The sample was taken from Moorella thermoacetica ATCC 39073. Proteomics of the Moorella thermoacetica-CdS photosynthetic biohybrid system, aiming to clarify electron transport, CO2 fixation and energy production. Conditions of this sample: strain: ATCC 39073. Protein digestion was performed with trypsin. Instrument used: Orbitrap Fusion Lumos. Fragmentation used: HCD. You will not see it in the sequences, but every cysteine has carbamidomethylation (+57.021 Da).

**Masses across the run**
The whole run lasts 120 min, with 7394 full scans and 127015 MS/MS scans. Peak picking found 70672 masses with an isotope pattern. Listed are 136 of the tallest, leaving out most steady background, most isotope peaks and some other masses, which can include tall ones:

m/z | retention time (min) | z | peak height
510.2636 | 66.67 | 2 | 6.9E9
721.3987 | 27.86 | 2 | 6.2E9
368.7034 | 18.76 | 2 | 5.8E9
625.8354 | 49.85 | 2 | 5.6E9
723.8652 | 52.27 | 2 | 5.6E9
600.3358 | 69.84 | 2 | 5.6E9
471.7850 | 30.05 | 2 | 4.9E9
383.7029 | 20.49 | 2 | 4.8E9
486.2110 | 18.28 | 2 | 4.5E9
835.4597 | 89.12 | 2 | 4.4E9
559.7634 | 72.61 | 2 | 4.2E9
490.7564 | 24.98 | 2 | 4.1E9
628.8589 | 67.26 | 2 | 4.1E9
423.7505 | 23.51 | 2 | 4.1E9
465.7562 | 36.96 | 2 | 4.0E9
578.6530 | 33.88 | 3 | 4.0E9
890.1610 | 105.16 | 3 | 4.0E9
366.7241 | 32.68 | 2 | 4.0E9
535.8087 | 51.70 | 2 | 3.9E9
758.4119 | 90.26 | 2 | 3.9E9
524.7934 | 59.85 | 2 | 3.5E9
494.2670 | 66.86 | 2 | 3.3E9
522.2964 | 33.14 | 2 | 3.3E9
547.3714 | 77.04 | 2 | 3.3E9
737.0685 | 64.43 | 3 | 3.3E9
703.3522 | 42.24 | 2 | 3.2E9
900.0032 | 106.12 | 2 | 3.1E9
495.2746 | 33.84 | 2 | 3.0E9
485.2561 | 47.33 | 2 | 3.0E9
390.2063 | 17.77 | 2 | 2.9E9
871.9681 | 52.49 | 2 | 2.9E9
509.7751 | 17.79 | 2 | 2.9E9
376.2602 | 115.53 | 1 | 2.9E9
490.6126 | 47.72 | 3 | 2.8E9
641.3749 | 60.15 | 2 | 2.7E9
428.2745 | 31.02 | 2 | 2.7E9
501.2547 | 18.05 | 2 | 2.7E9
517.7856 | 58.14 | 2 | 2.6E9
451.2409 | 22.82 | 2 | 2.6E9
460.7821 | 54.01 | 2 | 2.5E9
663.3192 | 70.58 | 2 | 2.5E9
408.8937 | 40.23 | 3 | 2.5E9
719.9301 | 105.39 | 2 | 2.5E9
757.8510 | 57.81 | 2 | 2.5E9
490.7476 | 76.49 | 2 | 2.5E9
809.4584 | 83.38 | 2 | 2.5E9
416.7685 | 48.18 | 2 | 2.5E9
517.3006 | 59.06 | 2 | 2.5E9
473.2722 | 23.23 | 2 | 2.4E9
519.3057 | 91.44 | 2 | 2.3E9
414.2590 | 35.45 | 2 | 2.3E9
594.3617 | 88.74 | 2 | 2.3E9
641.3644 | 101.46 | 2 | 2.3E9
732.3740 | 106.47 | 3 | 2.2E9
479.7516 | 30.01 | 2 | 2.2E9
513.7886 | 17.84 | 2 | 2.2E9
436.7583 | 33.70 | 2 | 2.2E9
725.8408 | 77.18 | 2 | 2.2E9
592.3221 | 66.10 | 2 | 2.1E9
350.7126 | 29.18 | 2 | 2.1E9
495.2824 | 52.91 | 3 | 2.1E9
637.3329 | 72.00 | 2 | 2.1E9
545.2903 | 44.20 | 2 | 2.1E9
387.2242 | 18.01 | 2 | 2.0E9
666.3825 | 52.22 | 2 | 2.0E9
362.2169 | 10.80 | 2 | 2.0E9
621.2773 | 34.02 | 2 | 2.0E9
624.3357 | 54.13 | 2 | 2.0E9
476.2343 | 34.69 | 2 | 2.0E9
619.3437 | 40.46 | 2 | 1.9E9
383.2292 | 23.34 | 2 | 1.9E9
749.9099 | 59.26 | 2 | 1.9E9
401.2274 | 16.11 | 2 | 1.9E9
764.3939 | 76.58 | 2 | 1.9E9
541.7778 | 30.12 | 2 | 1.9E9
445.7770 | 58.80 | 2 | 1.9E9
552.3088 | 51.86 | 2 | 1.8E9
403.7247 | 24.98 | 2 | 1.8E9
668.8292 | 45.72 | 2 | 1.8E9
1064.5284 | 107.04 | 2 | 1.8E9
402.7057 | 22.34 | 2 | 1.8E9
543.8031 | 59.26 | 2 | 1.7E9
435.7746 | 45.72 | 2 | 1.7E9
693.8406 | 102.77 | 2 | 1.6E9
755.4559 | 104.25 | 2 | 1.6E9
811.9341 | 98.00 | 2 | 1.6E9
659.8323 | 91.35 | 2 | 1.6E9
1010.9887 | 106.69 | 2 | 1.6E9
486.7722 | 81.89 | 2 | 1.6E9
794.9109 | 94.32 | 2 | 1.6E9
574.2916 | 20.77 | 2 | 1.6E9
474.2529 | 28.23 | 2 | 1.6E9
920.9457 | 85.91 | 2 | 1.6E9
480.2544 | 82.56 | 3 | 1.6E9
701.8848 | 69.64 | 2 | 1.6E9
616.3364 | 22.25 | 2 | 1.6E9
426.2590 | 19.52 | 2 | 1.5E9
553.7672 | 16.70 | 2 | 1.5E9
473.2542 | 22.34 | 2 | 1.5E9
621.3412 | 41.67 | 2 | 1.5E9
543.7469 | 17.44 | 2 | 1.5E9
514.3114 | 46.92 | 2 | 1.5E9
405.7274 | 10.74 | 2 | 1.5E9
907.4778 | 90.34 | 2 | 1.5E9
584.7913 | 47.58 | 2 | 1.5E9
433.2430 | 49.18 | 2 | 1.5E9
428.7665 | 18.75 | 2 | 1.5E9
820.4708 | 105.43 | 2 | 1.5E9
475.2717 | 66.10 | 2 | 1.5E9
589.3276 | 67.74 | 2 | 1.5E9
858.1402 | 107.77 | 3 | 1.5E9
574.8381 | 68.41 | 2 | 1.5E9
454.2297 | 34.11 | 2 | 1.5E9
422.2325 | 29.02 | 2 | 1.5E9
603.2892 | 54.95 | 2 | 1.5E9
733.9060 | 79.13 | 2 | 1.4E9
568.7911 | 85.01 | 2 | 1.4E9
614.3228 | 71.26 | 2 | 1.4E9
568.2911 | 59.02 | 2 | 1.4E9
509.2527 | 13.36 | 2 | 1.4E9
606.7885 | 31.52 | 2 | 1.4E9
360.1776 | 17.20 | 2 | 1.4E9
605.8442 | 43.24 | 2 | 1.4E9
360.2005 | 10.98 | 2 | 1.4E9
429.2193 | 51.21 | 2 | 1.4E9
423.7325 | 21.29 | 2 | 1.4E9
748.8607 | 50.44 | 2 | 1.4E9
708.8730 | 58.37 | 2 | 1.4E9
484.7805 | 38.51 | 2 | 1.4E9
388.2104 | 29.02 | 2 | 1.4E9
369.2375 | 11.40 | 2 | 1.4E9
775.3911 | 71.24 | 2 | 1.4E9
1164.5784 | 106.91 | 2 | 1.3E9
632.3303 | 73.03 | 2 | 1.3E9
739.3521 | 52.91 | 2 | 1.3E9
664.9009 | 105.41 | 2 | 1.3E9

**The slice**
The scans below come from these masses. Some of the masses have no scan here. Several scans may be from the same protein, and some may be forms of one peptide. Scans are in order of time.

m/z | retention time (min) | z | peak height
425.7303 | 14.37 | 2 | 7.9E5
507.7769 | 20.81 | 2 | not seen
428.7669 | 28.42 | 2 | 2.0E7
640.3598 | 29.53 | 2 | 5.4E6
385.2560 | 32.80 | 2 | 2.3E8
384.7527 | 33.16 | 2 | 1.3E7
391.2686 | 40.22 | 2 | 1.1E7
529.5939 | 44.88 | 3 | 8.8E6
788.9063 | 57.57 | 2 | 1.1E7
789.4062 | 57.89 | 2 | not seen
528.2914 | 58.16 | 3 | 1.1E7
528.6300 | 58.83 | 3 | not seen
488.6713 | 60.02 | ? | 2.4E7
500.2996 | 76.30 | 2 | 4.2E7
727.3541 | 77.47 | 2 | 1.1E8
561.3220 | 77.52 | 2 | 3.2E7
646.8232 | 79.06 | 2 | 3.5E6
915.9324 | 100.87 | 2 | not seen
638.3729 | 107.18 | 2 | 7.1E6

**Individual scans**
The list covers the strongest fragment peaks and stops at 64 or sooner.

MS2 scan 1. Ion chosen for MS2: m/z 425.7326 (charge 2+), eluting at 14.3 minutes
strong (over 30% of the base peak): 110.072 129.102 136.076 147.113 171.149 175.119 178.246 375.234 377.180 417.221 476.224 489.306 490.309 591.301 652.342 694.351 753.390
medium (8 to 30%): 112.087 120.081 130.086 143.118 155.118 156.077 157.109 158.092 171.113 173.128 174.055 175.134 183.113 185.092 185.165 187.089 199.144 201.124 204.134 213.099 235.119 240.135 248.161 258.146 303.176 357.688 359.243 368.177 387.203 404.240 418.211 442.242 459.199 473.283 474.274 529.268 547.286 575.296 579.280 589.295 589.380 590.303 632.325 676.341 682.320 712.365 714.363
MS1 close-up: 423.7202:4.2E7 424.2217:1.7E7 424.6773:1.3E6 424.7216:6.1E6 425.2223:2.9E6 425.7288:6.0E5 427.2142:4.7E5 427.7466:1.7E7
Peak annotations: 175.119 y1 +R, 375.234 y3 +VT, 547.286 y5 +GD, 694.351 y6 +F, 476.224 b4, 575.296 b5 +V, 676.341 b6 +T, 157.109 y1-H2O, 158.092 y1-NH3, 529.268 y5-H2O, 459.199 b4-NH3, 417.221 p-NH3^2, 112.087 R-NH3 immonium, 120.081 F immonium
Putative IDs:
- RFGDVTR	99%

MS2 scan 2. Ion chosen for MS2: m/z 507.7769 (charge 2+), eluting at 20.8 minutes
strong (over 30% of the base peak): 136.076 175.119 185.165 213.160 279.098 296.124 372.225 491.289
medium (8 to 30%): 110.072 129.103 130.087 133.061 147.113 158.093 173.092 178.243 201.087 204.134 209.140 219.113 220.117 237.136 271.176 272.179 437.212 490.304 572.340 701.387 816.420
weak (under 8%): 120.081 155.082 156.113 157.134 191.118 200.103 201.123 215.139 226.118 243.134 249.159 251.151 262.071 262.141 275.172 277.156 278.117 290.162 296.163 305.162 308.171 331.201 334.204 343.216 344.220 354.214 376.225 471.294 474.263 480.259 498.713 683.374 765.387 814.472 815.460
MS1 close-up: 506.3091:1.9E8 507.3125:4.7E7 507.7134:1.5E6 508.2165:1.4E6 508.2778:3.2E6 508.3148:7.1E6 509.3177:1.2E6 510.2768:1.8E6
Peak annotations: 147.113 y1 +K, 204.134 y2 +G, 275.172 y3 +A, 372.225 y4 +P, 471.294 y5 +V, 572.340 y6 +T, 701.387 y7 +E, 814.472 y8 +I, 201.087 b2 +AE, 129.103 y1-H2O, 130.087 y1-NH3, 354.214 y4-H2O, 683.374 y7-H2O, 296.163 b3-H2O, 173.092 a2
Putative IDs:
- AEIETVPAGK	99%

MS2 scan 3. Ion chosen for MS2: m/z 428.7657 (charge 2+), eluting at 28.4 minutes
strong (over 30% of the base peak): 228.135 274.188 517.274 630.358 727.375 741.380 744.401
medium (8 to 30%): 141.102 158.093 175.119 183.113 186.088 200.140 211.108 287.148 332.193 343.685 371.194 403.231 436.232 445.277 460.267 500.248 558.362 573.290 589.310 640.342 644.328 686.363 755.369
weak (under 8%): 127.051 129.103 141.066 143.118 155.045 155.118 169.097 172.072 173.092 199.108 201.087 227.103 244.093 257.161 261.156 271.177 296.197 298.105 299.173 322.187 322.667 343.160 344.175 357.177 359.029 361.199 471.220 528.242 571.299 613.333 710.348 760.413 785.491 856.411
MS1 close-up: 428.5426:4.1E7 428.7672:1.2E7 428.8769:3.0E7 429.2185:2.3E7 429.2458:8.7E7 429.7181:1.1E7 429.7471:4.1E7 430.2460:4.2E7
Peak annotations: 261.156 y3 +GGK, 332.193 y4 +A, 445.277 y5 +L, 558.362 y6 +I, 785.491 y9 +GGI, 186.088 b3 +AGG, 299.173 b4 +I, 129.103 y1-H2O, 158.093 a3, 271.177 a4
Putative IDs:
- AGGIILAGGK	90%
Probable second peptide in the scan: ININEVR, 2+, precursor 429.25. Ions: 175.119 y1, 228.135 b2, 274.188 y2, 403.231 y3, 517.274 y4, 630.358 y5, 744.401 y6

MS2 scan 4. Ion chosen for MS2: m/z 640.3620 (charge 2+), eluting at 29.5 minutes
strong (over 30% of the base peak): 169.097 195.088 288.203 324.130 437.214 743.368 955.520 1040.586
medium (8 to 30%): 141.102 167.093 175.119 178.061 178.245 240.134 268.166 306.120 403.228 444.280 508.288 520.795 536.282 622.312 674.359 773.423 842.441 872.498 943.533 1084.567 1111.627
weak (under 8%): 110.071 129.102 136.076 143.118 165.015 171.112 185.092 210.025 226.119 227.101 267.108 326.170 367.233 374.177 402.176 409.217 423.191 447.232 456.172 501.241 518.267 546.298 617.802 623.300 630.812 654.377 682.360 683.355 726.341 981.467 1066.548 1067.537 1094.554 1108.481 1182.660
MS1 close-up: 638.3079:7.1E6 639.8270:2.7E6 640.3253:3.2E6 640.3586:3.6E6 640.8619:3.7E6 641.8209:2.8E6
Peak annotations: 175.119 y1 +R, 447.232 y4 +NSA, 546.298 y5 +V, 674.359 y6 +Q, 773.423 y7 +V, 872.498 y8 +V, 943.533 y9 +A, 1040.586 y10 +P, 520.795 y10^2, 1111.627 y11 +A, 1182.660 y12 +A, 169.097 b2 +PA, 240.134 b3 +A, 141.102 a2, 268.166 internal PAV, 367.233 internal PAVV
Putative IDs:
- PAAPAVVQVNSAR	99%

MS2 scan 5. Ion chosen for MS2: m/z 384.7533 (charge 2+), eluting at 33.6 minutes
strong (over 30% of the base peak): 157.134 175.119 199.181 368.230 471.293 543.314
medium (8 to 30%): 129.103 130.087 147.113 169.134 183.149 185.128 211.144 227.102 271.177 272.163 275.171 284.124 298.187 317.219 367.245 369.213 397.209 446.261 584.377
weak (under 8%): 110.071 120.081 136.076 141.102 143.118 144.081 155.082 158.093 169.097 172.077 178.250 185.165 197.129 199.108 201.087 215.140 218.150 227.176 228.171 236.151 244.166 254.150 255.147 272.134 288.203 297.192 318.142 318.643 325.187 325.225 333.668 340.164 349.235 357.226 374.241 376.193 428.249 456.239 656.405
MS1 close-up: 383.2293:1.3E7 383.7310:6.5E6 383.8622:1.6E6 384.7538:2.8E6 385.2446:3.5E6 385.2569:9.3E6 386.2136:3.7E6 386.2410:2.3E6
Peak annotations: 147.113 y1 +K, 218.150 y2 +A, 275.171 y3 +G, 374.241 y4 +V, 471.293 y5 +P, 236.151 y5^2, 584.377 y6 +L, 349.235 y7^2 +L, 185.128 b2 +AL, 129.103 y1-H2O, 130.087 y1-NH3, 157.134 a2, 254.150 internal PVG, 325.187 internal PVGA
Putative IDs:
- ALLPVGAK	99%

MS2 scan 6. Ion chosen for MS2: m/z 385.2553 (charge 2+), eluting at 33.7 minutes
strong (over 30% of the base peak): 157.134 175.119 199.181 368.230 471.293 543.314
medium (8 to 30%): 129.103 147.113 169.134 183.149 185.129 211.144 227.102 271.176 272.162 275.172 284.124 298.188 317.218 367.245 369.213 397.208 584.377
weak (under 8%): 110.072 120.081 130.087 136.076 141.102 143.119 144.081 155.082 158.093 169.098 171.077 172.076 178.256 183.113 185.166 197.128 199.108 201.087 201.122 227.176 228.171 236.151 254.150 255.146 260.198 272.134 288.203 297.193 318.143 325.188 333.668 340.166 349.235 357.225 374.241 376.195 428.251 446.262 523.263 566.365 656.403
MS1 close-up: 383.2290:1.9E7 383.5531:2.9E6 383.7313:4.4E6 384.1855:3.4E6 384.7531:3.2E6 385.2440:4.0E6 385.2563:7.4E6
Peak annotations: 147.113 y1 +K, 275.172 y3 +GA, 374.241 y4 +V, 471.293 y5 +P, 236.151 y5^2, 584.377 y6 +L, 349.235 y7^2 +L, 185.129 b2 +AL, 129.103 y1-H2O, 130.087 y1-NH3, 201.122 y2-NH3, 157.134 a2, 254.150 internal PVG, 325.188 internal PVGA
Putative IDs:
- ALLPVGAK picked at isotope +1	99%

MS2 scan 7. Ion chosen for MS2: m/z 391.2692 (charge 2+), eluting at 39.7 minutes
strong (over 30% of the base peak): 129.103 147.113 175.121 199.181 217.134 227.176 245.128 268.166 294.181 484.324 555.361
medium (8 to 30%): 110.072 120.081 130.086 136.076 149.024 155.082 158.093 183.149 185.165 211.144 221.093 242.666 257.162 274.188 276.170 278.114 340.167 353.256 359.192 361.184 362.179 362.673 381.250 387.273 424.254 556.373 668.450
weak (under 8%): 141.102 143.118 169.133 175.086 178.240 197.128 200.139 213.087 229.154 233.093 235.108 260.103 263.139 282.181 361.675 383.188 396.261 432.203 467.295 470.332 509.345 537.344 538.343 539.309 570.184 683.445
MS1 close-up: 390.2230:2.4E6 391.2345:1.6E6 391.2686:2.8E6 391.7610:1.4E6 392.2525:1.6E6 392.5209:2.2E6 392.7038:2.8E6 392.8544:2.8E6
Peak annotations: 175.121 y1 +R, 484.324 y4 +VPL, 242.666 y4^2, 555.361 y5 +A, 668.450 y6 +L, 227.176 b2 +LL, 158.093 y1-NH3, 467.295 y4-NH3, 199.181 a2, 268.166 internal AVP, 381.250 internal LAVP
Putative IDs:
- LLAVPLR	50%

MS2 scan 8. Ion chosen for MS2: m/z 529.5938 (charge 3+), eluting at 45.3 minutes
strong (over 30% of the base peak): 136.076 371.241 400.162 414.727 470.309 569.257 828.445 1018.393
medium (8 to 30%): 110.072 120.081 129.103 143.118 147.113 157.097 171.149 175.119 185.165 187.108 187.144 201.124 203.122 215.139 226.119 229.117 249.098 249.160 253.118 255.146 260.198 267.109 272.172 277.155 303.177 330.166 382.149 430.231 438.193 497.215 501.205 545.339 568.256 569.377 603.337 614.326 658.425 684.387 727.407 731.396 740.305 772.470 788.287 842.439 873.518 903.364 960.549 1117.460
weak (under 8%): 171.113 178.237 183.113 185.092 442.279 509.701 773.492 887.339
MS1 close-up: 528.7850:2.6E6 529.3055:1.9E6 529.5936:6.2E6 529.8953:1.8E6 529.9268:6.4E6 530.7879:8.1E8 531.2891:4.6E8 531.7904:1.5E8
Peak annotations: 175.119 y1 +R, 272.172 y2 +P, 371.241 y3 +V, 470.309 y4 +V, 569.377 y5 +V, 497.215 b4, 568.256 b5 +A, 740.305 b7 +DG, 903.364 b8 +Y, 1018.393 b9 +D, 509.701 b9^2, 1117.460 b10 +V, 255.146 y2-NH3, 203.122 a2, 110.072 H immonium, 136.076 Y immonium
Putative IDs:
- MVEHADGYDVVVPR	99%

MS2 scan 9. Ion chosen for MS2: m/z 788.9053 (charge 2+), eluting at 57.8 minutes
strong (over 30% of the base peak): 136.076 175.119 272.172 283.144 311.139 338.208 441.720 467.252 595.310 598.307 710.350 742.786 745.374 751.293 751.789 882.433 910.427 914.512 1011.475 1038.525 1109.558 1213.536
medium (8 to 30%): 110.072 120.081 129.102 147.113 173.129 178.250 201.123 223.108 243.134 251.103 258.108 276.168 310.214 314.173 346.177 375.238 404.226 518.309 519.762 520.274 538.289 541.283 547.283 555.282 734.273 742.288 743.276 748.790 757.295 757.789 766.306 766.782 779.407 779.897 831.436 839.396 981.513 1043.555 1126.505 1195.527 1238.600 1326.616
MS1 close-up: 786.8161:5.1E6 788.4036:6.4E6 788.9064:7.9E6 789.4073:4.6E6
Peak annotations: 147.113 y1 +K, 914.512 y8, 1043.555 y9 +E, 258.108 b3 +AGE, 129.102 y1-H2O, 779.897 p-H2O^2, 110.072 H immonium, 136.076 Y immonium
Putative IDs:
- AGEYLEPLHAVYSK	90%
Probable second peptide in the scan: YSISDTAEYGDVTR, 2+, precursor 788.86. Ions: 175.119 y1, 251.103 b2, 276.168 y2, 375.238 y3, 547.283 y5, 710.350 y6, 910.427 y8, 1011.475 y9, 1126.505 y10, 1213.536 y11, 1326.616 y12

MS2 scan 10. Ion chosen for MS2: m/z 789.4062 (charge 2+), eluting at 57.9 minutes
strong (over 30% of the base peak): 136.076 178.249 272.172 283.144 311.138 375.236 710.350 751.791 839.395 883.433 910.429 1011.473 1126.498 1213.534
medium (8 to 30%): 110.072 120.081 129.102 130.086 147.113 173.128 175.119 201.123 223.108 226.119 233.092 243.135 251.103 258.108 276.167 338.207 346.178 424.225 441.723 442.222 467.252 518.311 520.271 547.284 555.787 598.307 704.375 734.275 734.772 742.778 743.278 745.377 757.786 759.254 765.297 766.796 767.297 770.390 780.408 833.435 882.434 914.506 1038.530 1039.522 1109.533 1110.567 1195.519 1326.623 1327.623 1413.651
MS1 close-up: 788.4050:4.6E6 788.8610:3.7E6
Peak annotations: 147.113 y1 +K, 704.375 y6, 914.506 y8 +PL, 258.108 b3 +AGE, 129.102 y1-H2O, 130.086 y1-NH3, 110.072 H immonium, 136.076 Y immonium
Putative IDs:
- AGEYLEPLHAVYSK picked at isotope +1	25%

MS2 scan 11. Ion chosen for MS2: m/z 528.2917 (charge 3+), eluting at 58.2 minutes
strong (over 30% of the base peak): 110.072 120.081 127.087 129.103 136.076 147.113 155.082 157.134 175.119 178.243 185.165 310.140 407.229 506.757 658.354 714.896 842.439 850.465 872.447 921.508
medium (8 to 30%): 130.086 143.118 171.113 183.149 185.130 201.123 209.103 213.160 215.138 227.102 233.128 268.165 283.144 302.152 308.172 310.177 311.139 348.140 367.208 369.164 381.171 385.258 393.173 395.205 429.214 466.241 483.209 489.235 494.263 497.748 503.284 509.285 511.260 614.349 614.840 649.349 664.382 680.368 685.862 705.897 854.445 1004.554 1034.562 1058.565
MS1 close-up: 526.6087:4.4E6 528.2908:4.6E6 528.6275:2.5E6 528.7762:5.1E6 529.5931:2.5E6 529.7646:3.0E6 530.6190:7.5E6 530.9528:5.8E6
Peak annotations: 147.113 y1 +K, 310.177 y2 +Y, 407.229 y3 +P, 494.263 y4 +S, 680.368 y6 +SV, 850.465 y8 +GL, 921.508 y9 +A, 1058.565 y10 +H, 614.840 y12^2 +GI, 658.354 y13^2 +S, 714.896 y14^2 +L, 509.285 y15^3 +P, 155.082 b2 +GP, 268.165 b3 +L, 367.208 b8^2, 129.103 y1-H2O, 130.086 y1-NH3, 649.349 y13-H2O^2, 705.897 y14-H2O^2, 127.087 a2, 143.118 internal GI-CO, 171.113 internal GI, 201.123 internal LS, 209.103 internal HA, 308.172 internal GIH, 395.205 internal SGIH, 110.072 H immonium, 136.076 Y immonium
Putative IDs:
- GPLSGIHAGLSVSPYK	99%

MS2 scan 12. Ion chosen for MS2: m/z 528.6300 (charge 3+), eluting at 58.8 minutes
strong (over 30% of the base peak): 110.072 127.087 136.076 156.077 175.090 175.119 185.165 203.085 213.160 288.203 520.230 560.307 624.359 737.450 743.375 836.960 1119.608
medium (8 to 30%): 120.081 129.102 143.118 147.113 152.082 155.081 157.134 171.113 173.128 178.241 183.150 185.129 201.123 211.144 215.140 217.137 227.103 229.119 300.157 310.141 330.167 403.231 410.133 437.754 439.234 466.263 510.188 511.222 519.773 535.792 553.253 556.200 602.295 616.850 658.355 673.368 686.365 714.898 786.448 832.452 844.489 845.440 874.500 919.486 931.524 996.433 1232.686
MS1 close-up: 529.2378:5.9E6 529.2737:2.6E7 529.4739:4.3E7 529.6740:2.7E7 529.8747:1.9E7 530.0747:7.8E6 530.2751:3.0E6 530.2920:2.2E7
Peak annotations: no ion series assigned
Putative IDs: unidentified

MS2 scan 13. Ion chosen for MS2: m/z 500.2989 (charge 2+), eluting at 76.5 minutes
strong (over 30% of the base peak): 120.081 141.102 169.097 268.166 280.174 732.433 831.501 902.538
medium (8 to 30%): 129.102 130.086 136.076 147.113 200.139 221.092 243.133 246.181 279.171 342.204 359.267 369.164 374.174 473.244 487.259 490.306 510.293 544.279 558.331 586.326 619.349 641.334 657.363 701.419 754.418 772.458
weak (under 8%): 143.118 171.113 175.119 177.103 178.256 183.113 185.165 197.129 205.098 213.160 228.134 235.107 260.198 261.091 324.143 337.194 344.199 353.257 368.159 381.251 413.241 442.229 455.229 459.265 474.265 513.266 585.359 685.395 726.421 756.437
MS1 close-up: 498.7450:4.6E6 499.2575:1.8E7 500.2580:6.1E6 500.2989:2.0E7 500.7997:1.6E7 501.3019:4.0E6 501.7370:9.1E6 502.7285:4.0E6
Peak annotations: 147.113 y1 +K, 260.198 y2 +L, 701.419 y7, 772.458 y8 +A, 228.134 b2 +NL, 129.102 y1-H2O, 130.086 y1-NH3, 342.204 y7-H2O^2, 200.139 a2
Putative IDs:
- NLAADLAALK	90%

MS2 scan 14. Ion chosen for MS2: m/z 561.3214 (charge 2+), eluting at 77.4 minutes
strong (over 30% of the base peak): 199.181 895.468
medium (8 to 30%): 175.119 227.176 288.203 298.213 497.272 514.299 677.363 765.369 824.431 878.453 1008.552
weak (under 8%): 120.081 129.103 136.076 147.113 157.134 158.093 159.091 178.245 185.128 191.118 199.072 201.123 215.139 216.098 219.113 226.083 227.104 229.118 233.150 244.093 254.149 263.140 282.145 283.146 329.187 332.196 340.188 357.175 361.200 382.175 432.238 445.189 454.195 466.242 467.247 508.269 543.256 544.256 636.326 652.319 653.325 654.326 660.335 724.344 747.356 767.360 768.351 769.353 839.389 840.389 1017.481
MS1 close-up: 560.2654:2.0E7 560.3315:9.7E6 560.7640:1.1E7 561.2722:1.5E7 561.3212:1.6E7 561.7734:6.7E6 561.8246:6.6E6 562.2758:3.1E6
Peak annotations: 175.119 y1 +R, 288.203 y2 +I, 514.299 y4 +PE, 677.363 y5 +Y, 824.431 y6 +F, 895.468 y7 +A, 1008.552 y8 +I, 227.176 b2 +II, 298.213 b3 +A, 158.093 y1-NH3, 497.272 y4-NH3, 660.335 y5-NH3, 199.181 a2, 157.134 internal IA-CO, 185.128 internal IA, 191.118 internal AF-CO, 219.113 internal AF, 227.104 internal PE, 332.196 internal IAF, 340.188 internal PEI, 382.175 internal AFY, 120.081 F immonium, 136.076 Y immonium
Putative IDs:
- IIAFYPEIR	99%
Probable second peptide in the scan: NELEQFWR, 2+, precursor 561.27. Ions: 244.093 b2, 357.175 b3, 361.200 y2, 508.269 y3, 636.326 y4, 765.369 y5, 878.453 y6

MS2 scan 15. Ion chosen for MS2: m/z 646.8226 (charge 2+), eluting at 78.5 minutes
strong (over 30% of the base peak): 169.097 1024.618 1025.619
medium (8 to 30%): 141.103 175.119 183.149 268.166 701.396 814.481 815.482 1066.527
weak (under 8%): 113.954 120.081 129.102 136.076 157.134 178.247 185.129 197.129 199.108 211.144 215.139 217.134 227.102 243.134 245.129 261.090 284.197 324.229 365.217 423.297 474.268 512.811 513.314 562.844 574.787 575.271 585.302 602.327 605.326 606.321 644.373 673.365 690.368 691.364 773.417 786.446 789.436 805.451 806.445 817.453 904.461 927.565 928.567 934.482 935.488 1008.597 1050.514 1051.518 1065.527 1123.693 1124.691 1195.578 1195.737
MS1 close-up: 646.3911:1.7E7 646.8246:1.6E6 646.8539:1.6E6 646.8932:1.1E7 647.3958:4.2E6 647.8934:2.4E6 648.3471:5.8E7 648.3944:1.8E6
Peak annotations: 175.119 y1 +R, 644.373 y6, 773.417 y7 +E, 904.461 y8 +M, 1051.518 y9 +F, 574.787 y10^2 +P, 120.081 F immonium
Putative IDs:
- GSPFMEGVEALR	90%

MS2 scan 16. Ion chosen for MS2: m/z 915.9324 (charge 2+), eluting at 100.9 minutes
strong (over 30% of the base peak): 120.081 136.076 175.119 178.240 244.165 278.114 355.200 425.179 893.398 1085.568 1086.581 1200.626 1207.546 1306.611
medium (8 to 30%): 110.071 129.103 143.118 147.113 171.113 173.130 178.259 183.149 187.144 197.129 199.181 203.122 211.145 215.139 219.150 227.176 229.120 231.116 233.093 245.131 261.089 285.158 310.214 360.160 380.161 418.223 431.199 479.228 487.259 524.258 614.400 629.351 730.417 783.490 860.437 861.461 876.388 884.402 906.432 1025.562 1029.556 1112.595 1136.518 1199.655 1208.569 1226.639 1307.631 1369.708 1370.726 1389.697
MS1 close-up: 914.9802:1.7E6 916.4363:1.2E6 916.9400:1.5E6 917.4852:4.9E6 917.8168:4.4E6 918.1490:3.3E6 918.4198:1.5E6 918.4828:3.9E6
Peak annotations: 147.113 y1 +K, 244.165 y2 +P, 730.417 y6, 861.461 y7 +M, 1136.518 y9 +CD, 1207.546 y10 +A, 1306.611 y11 +V, 278.114 b2 +YN, 425.179 b3 +F, 524.258 b4 +V, 129.103 y1-H2O, 355.200 y3-H2O, 261.089 b2-NH3, 906.432 p-H2O^2, 487.259 internal PFIE, 120.081 F immonium, 136.076 Y immonium
Putative IDs:
- YNFVVACDMPFIEPK picked at isotope +1	99%

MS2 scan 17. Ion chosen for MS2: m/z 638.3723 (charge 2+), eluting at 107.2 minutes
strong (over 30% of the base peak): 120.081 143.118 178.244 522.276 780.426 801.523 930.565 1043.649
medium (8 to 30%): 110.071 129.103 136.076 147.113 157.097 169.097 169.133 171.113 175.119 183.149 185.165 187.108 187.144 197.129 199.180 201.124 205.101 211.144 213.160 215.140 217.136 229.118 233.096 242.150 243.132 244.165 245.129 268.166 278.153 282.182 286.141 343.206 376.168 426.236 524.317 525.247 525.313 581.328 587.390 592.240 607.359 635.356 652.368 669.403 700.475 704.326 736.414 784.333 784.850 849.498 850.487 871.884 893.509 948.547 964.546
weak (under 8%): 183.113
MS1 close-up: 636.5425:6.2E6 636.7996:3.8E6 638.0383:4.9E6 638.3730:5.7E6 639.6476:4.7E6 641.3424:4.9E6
Peak annotations: 175.119 y1 +R, 587.390 y5, 700.475 y6 +I, 801.523 y7 +T, 930.565 y8 +E, 1043.649 y9 +I, 233.096 b2 +TM, 205.101 a2
Putative IDs:
- TMIETIISVLR	99%

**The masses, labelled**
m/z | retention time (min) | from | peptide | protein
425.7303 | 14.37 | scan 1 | RFGDVTR | mobA
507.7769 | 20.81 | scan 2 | AEIETVPAGK | AAA domain-containing protein (Q2RLM4)
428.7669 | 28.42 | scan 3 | AGGIILAGGK | mobA
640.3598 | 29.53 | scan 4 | PAAPAVVQVNSAR | AAA domain-containing protein (Q2RLM4)
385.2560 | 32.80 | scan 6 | ALLPVGAK picked at isotope +1 | mobA
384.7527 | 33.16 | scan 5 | ALLPVGAK | mobA
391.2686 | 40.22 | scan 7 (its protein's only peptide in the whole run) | LLAVPLR (uncertain) | Methyltransferase MtaA/CmuA (Q2RGP7), if the peptide is right (rests on one peptide)
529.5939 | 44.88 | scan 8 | MVEHADGYDVVVPR | mobA
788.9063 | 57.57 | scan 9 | AGEYLEPLHAVYSK | mobA
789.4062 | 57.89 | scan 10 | AGEYLEPLHAVYSK picked at isotope +1 (only a guess) | mobA, if the peptide is right
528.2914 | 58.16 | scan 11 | GPLSGIHAGLSVSPYK | mobA
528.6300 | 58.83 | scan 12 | unknown | -
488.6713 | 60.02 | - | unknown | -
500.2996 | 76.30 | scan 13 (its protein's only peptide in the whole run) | NLAADLAALK | Moth_1640 (rests on one peptide)
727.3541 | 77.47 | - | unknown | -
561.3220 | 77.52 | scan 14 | IIAFYPEIR | mobA
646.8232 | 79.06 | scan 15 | GSPFMEGVEALR | AAA domain-containing protein (Q2RLM4)
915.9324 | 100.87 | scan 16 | YNFVVACDMPFIEPK picked at isotope +1 | mobA
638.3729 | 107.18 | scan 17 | TMIETIISVLR | mobA

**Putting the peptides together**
- Scans 1, 3, 5, 6, 8, 9, 11, 14, 16 and 17: 9 peptides of Probable molybdenum cofactor guanylyltransferase (mobA, Q2RGH6). These scans cover residues 3-12, 21-39, 71-101, 106-133, 150-158 and 169-175 of its 198 residues. Scan 10 may belong here too.
- Scans 2, 4 and 15: 3 peptides of AAA domain-containing protein (Moth_0331, Q2RLM4). These scans cover residues 41-63 and 268-279 of its 299 residues.